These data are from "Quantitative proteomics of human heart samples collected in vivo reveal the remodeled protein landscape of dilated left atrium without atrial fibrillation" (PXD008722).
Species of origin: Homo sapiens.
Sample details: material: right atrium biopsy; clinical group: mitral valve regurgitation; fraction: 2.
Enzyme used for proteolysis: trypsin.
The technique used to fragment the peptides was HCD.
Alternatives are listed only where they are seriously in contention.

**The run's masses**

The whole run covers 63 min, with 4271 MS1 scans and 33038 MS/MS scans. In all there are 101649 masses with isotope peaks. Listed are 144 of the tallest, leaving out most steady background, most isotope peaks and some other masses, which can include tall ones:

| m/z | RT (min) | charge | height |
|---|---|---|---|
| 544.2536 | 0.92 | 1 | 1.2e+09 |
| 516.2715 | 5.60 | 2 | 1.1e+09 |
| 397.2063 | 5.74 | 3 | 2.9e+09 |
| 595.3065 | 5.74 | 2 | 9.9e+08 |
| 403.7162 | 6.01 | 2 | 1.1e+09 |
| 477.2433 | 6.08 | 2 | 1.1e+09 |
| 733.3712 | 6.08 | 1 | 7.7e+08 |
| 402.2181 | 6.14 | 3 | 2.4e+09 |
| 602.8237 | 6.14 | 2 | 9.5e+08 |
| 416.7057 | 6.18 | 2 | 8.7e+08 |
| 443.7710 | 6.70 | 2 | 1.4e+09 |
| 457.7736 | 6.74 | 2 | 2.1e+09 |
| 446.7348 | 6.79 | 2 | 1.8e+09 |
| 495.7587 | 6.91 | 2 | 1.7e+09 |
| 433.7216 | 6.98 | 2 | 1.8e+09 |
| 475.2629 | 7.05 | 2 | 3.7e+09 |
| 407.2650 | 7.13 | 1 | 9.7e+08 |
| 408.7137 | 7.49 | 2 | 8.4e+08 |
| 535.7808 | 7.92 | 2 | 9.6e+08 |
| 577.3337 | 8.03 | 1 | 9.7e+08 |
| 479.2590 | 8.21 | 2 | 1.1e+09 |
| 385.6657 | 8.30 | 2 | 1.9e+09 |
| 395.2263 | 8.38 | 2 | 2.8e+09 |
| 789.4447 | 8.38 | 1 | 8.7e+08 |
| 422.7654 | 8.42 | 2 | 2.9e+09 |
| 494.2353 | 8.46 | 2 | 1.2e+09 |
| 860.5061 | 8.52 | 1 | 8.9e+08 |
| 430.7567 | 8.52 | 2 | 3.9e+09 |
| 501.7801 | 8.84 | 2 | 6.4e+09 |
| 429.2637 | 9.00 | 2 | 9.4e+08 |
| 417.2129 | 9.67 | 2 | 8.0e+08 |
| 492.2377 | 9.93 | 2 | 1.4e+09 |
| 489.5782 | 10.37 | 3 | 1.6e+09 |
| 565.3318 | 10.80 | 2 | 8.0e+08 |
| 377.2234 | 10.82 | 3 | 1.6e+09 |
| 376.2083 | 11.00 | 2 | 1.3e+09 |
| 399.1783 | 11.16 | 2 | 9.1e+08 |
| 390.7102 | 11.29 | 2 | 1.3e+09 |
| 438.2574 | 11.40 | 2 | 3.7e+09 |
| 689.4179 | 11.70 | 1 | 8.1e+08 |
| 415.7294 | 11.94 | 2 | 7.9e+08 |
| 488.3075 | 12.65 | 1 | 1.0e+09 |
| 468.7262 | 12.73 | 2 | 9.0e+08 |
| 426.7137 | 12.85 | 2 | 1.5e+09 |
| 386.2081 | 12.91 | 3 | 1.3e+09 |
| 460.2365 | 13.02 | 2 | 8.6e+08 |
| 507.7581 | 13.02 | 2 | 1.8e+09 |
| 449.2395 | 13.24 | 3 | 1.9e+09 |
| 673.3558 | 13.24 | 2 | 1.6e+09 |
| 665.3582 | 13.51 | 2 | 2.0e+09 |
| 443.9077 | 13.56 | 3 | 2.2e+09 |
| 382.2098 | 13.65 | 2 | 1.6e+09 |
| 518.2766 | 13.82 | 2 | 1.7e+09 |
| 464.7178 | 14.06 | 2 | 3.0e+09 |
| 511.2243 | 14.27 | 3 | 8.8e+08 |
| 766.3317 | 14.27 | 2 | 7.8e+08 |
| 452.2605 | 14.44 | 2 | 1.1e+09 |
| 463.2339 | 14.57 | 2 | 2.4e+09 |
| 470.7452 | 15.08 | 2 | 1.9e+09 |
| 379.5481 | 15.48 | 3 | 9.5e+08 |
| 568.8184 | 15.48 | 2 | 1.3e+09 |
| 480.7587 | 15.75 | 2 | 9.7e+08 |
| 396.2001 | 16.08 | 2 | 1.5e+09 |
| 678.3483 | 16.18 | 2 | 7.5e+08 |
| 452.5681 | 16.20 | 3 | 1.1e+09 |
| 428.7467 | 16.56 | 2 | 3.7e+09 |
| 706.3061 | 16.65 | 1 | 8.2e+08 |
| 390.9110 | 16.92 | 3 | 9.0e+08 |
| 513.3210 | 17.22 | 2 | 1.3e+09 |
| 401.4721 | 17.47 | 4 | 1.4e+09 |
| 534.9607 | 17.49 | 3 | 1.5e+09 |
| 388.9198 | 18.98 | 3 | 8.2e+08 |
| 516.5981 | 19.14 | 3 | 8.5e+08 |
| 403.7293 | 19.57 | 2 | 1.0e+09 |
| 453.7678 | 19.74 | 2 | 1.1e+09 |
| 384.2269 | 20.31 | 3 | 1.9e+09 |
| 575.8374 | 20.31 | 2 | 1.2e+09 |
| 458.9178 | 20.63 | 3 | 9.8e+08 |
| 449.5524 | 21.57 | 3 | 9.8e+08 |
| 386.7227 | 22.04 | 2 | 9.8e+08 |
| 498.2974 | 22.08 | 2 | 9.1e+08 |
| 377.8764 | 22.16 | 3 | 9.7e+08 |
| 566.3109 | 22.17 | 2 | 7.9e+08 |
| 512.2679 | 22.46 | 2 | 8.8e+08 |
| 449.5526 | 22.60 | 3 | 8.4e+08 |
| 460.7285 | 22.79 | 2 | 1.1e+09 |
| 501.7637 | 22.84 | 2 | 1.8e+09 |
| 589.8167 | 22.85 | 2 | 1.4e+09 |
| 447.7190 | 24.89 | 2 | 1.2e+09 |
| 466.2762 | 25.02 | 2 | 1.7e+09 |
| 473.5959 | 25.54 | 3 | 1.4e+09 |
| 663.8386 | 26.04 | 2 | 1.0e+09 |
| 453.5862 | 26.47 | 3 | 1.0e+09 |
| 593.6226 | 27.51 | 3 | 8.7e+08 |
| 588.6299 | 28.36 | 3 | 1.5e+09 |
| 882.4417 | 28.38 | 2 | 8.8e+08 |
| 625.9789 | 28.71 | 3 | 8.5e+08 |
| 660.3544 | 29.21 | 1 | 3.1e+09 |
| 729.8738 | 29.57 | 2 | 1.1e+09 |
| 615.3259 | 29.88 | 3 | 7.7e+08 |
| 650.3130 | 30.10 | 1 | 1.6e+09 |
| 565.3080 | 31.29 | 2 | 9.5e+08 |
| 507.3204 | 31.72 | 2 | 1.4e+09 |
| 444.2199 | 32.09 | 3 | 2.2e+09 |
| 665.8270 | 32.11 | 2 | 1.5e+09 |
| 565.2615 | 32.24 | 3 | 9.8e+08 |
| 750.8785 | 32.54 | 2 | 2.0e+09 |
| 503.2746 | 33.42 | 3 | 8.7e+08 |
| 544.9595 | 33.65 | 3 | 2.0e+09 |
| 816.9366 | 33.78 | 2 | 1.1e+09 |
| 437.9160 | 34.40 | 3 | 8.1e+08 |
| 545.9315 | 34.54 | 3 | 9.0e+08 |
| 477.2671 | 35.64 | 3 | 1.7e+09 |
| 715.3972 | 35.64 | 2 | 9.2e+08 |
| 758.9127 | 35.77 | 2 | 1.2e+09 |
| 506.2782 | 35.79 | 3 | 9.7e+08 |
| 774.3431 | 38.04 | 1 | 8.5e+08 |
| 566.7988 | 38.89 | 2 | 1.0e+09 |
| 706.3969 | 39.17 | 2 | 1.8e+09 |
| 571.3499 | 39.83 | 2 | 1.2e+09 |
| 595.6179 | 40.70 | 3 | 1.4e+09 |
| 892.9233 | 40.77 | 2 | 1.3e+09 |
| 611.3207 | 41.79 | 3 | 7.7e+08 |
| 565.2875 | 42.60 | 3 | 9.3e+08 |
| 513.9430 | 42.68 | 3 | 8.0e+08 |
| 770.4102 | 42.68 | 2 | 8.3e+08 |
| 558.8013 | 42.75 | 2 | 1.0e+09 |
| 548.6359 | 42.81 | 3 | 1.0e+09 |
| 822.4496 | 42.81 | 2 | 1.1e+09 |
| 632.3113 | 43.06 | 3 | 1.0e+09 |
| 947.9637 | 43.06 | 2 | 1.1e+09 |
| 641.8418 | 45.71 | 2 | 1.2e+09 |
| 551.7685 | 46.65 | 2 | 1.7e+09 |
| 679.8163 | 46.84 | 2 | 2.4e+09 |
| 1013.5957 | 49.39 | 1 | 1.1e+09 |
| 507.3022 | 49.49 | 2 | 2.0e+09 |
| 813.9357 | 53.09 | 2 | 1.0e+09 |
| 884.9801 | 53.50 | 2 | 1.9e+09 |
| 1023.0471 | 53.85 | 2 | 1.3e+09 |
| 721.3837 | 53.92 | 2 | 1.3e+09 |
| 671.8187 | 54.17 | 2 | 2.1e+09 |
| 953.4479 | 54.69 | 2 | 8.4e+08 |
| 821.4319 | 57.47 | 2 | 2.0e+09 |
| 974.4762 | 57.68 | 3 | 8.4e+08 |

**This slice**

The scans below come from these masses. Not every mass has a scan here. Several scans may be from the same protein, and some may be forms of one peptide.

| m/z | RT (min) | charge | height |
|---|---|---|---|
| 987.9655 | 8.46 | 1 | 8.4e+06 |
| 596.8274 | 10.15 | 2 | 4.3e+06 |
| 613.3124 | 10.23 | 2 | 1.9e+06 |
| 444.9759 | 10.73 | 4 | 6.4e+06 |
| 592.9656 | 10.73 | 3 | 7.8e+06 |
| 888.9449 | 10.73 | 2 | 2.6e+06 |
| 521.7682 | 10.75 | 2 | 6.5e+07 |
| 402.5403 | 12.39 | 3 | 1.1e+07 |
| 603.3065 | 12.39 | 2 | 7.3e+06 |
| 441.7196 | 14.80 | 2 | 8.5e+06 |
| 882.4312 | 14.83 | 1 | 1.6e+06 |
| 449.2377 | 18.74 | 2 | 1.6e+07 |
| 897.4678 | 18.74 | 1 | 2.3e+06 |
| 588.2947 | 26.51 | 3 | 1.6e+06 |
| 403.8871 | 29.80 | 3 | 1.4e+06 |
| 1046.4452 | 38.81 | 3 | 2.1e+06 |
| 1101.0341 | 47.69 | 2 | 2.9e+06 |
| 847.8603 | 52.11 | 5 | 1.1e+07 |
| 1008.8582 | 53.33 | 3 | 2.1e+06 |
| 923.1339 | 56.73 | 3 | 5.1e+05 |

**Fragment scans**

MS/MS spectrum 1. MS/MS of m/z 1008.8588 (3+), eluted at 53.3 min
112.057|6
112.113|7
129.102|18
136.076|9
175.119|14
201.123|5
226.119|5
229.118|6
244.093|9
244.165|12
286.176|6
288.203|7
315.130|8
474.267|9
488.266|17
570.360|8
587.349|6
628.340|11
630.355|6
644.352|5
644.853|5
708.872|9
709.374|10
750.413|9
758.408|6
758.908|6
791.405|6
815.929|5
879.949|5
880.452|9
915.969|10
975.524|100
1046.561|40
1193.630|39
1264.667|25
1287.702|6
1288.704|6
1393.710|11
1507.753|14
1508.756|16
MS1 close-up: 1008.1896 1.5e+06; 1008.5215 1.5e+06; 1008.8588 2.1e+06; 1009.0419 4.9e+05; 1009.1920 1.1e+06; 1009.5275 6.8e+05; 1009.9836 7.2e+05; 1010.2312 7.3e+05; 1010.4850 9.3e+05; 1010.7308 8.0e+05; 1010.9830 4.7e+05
Fragment annotation: 175.119 y1 +R; 474.267 y4 +AVE; 587.349 y5 +L; 750.413 y6 +Y; 975.524 y8 +PQ; 488.266 y8++; 1046.561 y9 +A; 1193.630 y10 +F; 1264.667 y11 +A; 1393.710 y12 +E; 1507.753 y13 +N; 570.360 b6; 1287.702 b12; 644.352 b12++; 708.872 b13++ +E; 758.408 b14++ +V; 879.949 b16++ +NE; 201.123 int. LS; 226.119 int. PQ; 229.118 int. DL; 244.093 int. NE; 315.130 int. NEA; 136.076 imm Y; 644.853 b12++ isotope; 709.374 b13++ isotope; 758.908 b14++ isotope; 880.452 b16++ isotope; 1288.704 b12 isotope; 1508.756 y13 isotope
Peptide: KAGLSLKDM[Oxidation]DLVEVNEAFAPQYLAVER via the M+2 peak
Confidence: confident
Also possible: nothing close
Protein: 3-ketoacyl-CoA thiolase, mitochondrial (ACAA2, P42765)

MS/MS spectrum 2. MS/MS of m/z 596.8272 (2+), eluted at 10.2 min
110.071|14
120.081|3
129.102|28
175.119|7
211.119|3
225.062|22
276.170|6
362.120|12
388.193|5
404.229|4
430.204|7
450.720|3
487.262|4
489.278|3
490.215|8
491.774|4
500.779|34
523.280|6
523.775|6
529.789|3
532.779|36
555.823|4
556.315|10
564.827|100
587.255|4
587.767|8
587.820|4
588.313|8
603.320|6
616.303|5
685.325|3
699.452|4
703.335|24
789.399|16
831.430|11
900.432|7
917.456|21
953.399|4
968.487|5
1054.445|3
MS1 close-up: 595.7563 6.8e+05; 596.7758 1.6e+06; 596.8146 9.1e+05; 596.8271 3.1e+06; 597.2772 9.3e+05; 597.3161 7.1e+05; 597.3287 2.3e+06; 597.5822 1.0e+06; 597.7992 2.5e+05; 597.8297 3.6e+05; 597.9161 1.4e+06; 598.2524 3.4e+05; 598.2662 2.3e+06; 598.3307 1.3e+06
Fragment annotation: 430.204 b4; 523.775 b9++; 129.102 y1-H2O; 699.452 y6-CH4SO; 211.119 b2-NH3; 564.827 parent-CH4SO++; 587.820 parent-H2O++; 588.313 parent-NH3++
Peptide: ARSDM[Oxidation]LLSRK
Confidence: possible
Also possible: KFARSDELAR (unlikely)
Different peptides fit this precursor.
Protein: Protein NipSnap homolog 2 (NIPSNAP2, O75323), if the peptide is right

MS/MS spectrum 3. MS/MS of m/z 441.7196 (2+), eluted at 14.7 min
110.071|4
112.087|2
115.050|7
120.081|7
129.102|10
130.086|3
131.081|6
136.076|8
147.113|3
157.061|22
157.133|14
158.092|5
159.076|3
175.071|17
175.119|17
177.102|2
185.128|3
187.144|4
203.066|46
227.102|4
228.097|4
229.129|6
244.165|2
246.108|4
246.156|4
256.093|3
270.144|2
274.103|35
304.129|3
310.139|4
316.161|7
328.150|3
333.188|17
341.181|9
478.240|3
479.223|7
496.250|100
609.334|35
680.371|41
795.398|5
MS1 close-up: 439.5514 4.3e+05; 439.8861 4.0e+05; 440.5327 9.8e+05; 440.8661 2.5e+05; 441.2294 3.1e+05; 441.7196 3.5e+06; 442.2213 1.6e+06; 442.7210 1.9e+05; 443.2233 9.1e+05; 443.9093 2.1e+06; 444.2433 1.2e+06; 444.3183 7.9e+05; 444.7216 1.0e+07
Fragment annotation: 175.119 y1 +R; 246.156 y2 +A; 333.188 y3 +S; 496.250 y4 +Y; 609.334 y5 +I; 680.371 y6 +A; 795.398 y7 +D; 203.066 b2 +SD; 274.103 b3 +A; 158.092 y1-NH3; 229.129 y2-NH3; 316.161 y3-NH3; 478.240 y4-H2O; 479.223 y4-NH3; 256.093 b3-H2O; 175.071 a2; 246.108 a3; 131.081 int. SA-CO; 157.133 int. AI-CO; 159.076 int. SA; 185.128 int. AI; 112.087 imm R-NH3; 136.076 imm Y
Peptide: SDAIYSAR
Confidence: confident
Also possible: nothing close
Protein: Prolow-density lipoprotein receptor-related protein 1 (LRP1, Q07954)

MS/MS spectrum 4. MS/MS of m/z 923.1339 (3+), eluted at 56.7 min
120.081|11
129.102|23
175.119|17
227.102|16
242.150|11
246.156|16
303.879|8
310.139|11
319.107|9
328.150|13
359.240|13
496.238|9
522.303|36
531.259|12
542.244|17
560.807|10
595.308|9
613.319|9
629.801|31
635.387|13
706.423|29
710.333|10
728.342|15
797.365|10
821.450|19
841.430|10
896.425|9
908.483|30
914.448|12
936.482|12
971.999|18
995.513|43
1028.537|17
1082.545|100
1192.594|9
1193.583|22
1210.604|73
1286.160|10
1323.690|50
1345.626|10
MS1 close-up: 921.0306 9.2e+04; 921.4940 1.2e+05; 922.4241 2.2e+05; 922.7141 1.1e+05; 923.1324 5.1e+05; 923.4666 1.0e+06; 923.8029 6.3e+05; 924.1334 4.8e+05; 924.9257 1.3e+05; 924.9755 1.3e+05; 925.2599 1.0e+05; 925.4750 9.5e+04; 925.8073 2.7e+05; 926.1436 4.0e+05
Fragment annotation: 175.119 y1 +R; 246.156 y2 +A; 359.240 y3 +L; 522.303 y4 +Y; 635.387 y5 +I; 706.423 y6 +A; 821.450 y7 +D; 908.483 y8 +S; 995.513 y9 +S; 1082.545 y10 +S; 1210.604 y11 +Q; 1323.690 y12 +L; 613.319 b6; 728.342 b7 +D; 914.448 b9 +SV; 1345.626 b13; 1192.594 y11-H2O; 1193.583 y11-NH3; 496.238 b5-H2O; 595.308 b6-H2O; 710.333 b7-H2O; 797.365 b8-H2O; 227.102 int. PE; 242.150 int. LQ; 310.139 int. PET-H2O; 319.107 int. M[Oxidation]GN; 328.150 int. PET; 542.244 int. PETVD
Peptide: VSPETVDSVIM[Oxidation]GNVLQSSSDAIYLAR
Confidence: confident
Also possible: nothing close
Protein: 3-ketoacyl-CoA thiolase, mitochondrial (ACAA2, P42765)

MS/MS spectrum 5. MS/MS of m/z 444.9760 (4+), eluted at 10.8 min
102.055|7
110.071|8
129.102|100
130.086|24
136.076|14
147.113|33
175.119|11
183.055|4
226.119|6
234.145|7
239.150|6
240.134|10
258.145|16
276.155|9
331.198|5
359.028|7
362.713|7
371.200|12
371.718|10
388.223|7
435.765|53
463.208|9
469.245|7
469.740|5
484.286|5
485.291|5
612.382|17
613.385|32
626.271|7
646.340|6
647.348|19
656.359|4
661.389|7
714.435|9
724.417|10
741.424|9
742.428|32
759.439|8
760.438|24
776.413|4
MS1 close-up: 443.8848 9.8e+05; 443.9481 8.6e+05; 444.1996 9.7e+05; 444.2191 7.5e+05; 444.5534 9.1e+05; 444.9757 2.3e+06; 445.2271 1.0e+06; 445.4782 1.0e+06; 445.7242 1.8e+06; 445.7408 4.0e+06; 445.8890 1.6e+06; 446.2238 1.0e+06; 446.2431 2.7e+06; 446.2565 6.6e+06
Fragment annotation: 175.119 y1 +R; 463.208 y3 +QC[Carbamidomethyl]; 626.271 y4 +Y; 469.245 b8++; 102.055 imm E; 110.071 imm H; 136.076 imm Y
Peptide: IKHRTGDEITYQC[Carbamidomethyl]R
Confidence: probable
Also possible: nothing close
Protein: Complement factor H (CFH, P08603)

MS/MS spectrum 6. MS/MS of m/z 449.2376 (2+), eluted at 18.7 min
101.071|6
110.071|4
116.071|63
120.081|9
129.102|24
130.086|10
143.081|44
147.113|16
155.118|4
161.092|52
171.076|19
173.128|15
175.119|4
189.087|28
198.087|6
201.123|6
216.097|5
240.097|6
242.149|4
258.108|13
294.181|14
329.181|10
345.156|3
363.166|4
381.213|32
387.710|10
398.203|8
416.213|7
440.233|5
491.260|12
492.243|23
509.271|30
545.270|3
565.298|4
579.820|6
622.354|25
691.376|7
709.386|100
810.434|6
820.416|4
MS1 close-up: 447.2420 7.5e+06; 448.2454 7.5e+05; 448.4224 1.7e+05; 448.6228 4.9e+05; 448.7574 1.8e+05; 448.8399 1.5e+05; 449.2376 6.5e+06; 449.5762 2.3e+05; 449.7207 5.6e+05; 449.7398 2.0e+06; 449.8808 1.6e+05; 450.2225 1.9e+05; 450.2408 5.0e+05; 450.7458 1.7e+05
Fragment annotation: 147.113 y1 +K; 294.181 y2 +F; 381.213 y3 +S; 509.271 y4 +Q; 622.354 y5 +I; 709.386 y6 +S; 810.434 y7 +T; 189.087 b2 +ST; 129.102 y1-H2O; 130.086 y1-NH3; 491.260 y4-H2O; 492.243 y4-NH3; 691.376 y6-H2O; 171.076 b2-H2O; 258.108 b3-H2O; 161.092 a2; 440.233 parent-H2O++; 173.128 int. SI-CO; 198.087 int. QS-H2O; 201.123 int. SI; 216.097 int. QS; 242.149 int. IQ; 329.181 int. SIQ; 345.156 int. QSF-H2O; 363.166 int. QSF; 416.213 int. SIQS; 101.071 imm Q; 120.081 imm F
Peptide: STSIQSFK
Confidence: confident
Also possible: nothing close
Protein: Plastin-3 (PLS3, P13797)

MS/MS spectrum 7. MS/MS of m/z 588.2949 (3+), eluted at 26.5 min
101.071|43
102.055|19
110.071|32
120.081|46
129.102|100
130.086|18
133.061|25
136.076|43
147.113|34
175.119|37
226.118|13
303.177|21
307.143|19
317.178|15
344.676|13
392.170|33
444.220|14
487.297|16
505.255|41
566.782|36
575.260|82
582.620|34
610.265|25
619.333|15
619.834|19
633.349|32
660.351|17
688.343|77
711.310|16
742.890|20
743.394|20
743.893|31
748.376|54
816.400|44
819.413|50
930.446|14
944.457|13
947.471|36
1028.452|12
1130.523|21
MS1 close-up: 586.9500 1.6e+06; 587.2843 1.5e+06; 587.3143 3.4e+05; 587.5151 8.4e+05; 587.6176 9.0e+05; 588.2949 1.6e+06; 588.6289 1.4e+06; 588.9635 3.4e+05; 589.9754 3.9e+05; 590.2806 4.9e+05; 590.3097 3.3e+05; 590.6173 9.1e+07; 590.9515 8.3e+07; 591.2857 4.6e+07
Fragment annotation: 175.119 y1 +R; 392.170 y3 +GC[Carbamidomethyl]; 505.255 y4 +L; 633.349 y5 +K; 317.178 y5++; 748.376 y6 +D; 819.413 y7 +A; 947.471 y8 +Q; 444.220 b4; 575.260 b5 +M; 688.343 b6 +L; 344.676 b6++; 816.400 b7 +Q; 944.457 b8 +Q; 1130.523 b10 +AD; 930.446 y8-NH3; 660.351 a6; 582.620 parent-NH3+++; 101.071 imm Q; 102.055 imm E
Peptide: RAESMLQQADKLGC[Carbamidomethyl]R
Confidence: confident
Also possible: nothing close
Protein: Plastin-3 (PLS3, P13797)

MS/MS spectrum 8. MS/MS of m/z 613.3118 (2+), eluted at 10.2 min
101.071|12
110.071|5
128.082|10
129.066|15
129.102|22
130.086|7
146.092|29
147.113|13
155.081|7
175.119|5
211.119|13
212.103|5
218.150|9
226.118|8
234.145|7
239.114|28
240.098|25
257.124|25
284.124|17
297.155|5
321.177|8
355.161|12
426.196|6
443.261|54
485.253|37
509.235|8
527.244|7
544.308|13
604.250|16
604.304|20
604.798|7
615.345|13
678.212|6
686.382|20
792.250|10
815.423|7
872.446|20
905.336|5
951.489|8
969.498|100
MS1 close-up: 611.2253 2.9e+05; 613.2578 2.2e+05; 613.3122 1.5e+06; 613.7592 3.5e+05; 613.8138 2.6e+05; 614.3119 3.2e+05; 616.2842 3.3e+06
Fragment annotation: 147.113 y1 +K; 218.150 y2 +A; 443.261 y4 +PQ; 544.308 y5 +T; 615.345 y6 +A; 686.382 y7 +A; 815.423 y8 +E; 872.446 y9 +G; 969.498 y10 +P; 485.253 y10++; 257.124 b2 +QQ; 129.102 y1-H2O; 130.086 y1-NH3; 951.489 y10-H2O; 239.114 b2-H2O; 240.098 b2-NH3; 101.071 a1; 604.304 parent-H2O++; 604.798 parent-NH3++; 155.081 int. PG; 226.118 int. QP; 284.124 int. PGE; 297.155 int. PQA; 355.161 int. PGEA; 426.196 int. PGEAA; 527.244 int. PGEAAT
Peptide: QQPGEAATPQAK
Confidence: confident
Also possible: nothing close
Protein: Rab-interacting lysosomal protein (RILP, Q96NA2)

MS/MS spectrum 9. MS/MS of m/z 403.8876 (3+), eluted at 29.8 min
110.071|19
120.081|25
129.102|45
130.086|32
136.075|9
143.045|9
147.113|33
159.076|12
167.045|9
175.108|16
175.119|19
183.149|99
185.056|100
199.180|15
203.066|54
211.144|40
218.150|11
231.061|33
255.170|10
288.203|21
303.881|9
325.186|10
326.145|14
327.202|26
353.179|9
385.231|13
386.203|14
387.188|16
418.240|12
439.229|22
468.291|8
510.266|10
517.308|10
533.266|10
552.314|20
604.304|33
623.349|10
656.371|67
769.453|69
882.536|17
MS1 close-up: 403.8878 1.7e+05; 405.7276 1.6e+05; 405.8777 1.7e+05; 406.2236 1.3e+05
Fragment annotation: 147.113 y1 +K; 218.150 y2 +A; 468.291 y4 +HL; 656.371 y6 +ST; 769.453 y7 +I; 385.231 y7++; 882.536 y8 +I; 327.202 y9+++ +P; 231.061 b2 +DD; 129.102 y1-H2O; 130.086 y1-NH3; 552.314 y5-NH3; 203.066 a2; 326.145 int. STH; 439.229 int. ISTH; 110.071 imm H
Peptide: DDPIISTHLAK
Confidence: confident
Also possible: nothing close
Protein: 26S proteasome non-ATPase regulatory subunit 11 (PSMD11, O00231)

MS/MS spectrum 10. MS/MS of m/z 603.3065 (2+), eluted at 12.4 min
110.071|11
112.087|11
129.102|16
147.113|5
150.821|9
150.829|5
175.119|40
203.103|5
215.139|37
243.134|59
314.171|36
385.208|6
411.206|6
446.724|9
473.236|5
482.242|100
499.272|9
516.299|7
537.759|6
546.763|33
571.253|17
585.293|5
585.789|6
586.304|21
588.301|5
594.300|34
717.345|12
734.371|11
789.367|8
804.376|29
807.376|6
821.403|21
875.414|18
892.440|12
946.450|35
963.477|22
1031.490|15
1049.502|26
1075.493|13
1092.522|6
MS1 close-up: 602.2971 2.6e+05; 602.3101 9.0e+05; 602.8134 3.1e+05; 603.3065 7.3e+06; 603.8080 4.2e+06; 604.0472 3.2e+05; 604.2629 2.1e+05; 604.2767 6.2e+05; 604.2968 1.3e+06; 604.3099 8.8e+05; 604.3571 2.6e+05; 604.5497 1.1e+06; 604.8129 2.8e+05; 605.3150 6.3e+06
Fragment annotation: 175.119 y1 +R; 516.299 y5; 734.371 y7 +MS; 821.403 y8 +S; 411.206 y8++; 892.440 y9 +A; 446.724 y9++; 963.477 y10 +A; 482.242 y10++; 1092.522 y11 +E; 546.763 y11++; 243.134 b2 +IE; 314.171 b3 +A; 385.208 b4 +A; 1031.490 b11; 499.272 y5-NH3; 586.304 y6-NH3; 717.345 y7-NH3; 804.376 y8-NH3; 875.414 y9-NH3; 946.450 y10-NH3; 473.236 y10-H2O++; 1075.493 y11-NH3; 537.759 y11-H2O++; 215.139 a2; 594.300 parent-H2O++; 112.087 imm R-NH3
Peptide: IEAASMSGAGRR
Confidence: confident
Also possible: nothing close
Protein: Prolow-density lipoprotein receptor-related protein 1 (LRP1, Q07954)

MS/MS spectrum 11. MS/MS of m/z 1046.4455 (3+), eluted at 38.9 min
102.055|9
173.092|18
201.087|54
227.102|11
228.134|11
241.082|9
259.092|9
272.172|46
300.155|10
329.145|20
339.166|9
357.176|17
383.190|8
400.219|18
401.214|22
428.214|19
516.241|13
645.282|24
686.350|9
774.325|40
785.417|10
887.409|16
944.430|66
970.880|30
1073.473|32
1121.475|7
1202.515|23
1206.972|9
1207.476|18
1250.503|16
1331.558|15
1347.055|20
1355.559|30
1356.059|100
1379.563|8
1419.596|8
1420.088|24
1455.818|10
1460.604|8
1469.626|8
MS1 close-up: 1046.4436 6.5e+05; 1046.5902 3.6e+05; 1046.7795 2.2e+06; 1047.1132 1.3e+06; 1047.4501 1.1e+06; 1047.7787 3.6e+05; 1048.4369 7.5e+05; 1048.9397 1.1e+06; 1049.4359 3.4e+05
Fragment annotation: 272.172 y2 +PR; 401.214 y3 +E; 516.241 y4 +D; 645.282 y5 +E; 774.325 y6 +E; 887.409 y7 +L; 944.430 y8 +G; 1073.473 y9 +E; 1202.515 y10 +E; 1331.558 y11 +E; 1460.604 y12 +E; 1206.972 y20++; 1355.559 y23++ +PLS; 1419.596 y25++ +GA; 201.087 b2 +AE; 300.155 b3 +V; 357.176 b4 +G; 428.214 b5 +A; 1347.055 y23-NH3++; 339.166 b4-H2O; 173.092 a2; 400.219 a5; 227.102 int. EP; 228.134 int. VGA; 241.082 int. EE-H2O; 259.092 int. EE; 102.055 imm E; 1207.476 y20++ isotope; 1420.088 y25++ isotope
Peptide: AEVGAPLSPDHSEEEEEEEEGLEEDEPR
Confidence: confident
Also possible: nothing close
Protein: Sarcoplasmic reticulum histidine-rich calcium-binding protein (HRC, P23327)

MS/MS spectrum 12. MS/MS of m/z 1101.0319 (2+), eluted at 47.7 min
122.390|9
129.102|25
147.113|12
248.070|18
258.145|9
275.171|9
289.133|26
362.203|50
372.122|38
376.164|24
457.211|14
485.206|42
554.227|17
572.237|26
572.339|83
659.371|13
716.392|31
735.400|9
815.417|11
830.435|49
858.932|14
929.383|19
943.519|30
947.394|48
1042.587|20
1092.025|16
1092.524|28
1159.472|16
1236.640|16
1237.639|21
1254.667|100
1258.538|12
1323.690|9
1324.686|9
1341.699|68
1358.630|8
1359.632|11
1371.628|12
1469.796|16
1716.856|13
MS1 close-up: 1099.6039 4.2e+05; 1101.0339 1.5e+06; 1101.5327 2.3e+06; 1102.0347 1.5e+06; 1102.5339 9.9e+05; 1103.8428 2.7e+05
Fragment annotation: 147.113 y1 +K; 275.171 y2 +Q; 362.203 y3 +S; 572.339 y5 +PI; 659.371 y6 +S; 716.392 y7 +G; 830.435 y8 +N; 943.519 y9 +I; 1042.587 y10 +V; 1254.667 y12 +PD; 1341.699 y13 +S; 1469.796 y14 +K; 735.400 y14++; 815.417 y15++ +C[Carbamidomethyl]; 1716.856 y16 +S; 858.932 y16++; 372.122 b3 +C[Pyro-carbamidomethyl]VE; 485.206 b4 +I; 572.237 b5 +S; 947.394 b8 +C[Carbamidomethyl]KS; 1159.472 b10 +PD; 1258.538 b11 +V; 1371.628 b12 +I; 129.102 y1-H2O; 258.145 y2-NH3; 1237.639 y12-NH3; 1323.690 y13-H2O; 554.227 b5-H2O; 929.383 b8-H2O; 457.211 a4; 1092.025 parent-H2O++; 1092.524 parent-NH3++; 248.070 int. SC[Carbamidomethyl]; 289.133 int. C[Carbamidomethyl]K; 376.164 int. SC[Carbamidomethyl]K; 1324.686 y13-H2O isotope
Peptide: C[Pyro-carbamidomethyl]VEISC[Carbamidomethyl]KSPDVINGSPISQK
Confidence: likely
Also possible: nothing close
Protein: Complement factor H (CFH, P08603), if the peptide is right

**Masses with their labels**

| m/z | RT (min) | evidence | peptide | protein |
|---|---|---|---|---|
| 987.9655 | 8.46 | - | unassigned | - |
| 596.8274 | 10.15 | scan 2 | ARSDM[Oxidation]LLSRK (only a guess) | NIPSNAP2, if the peptide is right |
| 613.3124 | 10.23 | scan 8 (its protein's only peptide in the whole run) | QQPGEAATPQAK | RILP (rests on one peptide) |
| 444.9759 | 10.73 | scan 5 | IKHRTGDEITYQC[Carbamidomethyl]R | CFH |
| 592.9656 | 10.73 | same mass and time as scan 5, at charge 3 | IKHRTGDEITYQC[Carbamidomethyl]R | CFH |
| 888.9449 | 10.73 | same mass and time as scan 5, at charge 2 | IKHRTGDEITYQC[Carbamidomethyl]R | CFH |
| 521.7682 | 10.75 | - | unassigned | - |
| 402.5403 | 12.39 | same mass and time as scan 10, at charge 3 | IEAASMSGAGRR | LRP1 |
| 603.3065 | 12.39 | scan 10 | IEAASMSGAGRR | LRP1 |
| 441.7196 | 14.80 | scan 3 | SDAIYSAR | LRP1 |
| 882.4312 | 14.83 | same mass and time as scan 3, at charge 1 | SDAIYSAR | LRP1 |
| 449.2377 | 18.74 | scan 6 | STSIQSFK | PLS3 |
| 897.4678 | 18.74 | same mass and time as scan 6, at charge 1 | STSIQSFK | PLS3 |
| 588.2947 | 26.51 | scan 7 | RAESMLQQADKLGC[Carbamidomethyl]R | PLS3 |
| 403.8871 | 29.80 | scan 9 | DDPIISTHLAK | PSMD11 |
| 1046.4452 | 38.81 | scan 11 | AEVGAPLSPDHSEEEEEEEEGLEEDEPR | HRC |
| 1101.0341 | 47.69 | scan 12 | C[Pyro-carbamidomethyl]VEISC[Carbamidomethyl]KSPDVINGSPISQK (uncertain) | CFH, if the peptide is right |
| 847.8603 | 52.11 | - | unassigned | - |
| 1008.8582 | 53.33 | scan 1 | KAGLSLKDM[Oxidation]DLVEVNEAFAPQYLAVER via the M+2 peak | ACAA2 |
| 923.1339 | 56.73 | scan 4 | VSPETVDSVIM[Oxidation]GNVLQSSSDAIYLAR | ACAA2 |

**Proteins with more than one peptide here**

- Scans 1 and 4: 2 peptides of 3-ketoacyl-CoA thiolase, mitochondrial (ACAA2, P42765). These scans cover residues 46-71 and 306-332 of its 397 residues.
- Scans 3 and 10: 2 peptides of Prolow-density lipoprotein receptor-related protein 1 (LRP1, Q07954). These scans cover residues 1413-1424 and 1455-1462 of its 4544 residues.
- Scans 6 and 7: 2 peptides of Plastin-3 (PLS3, P13797). These scans cover residues 336-350 and 538-545 of its 630 residues.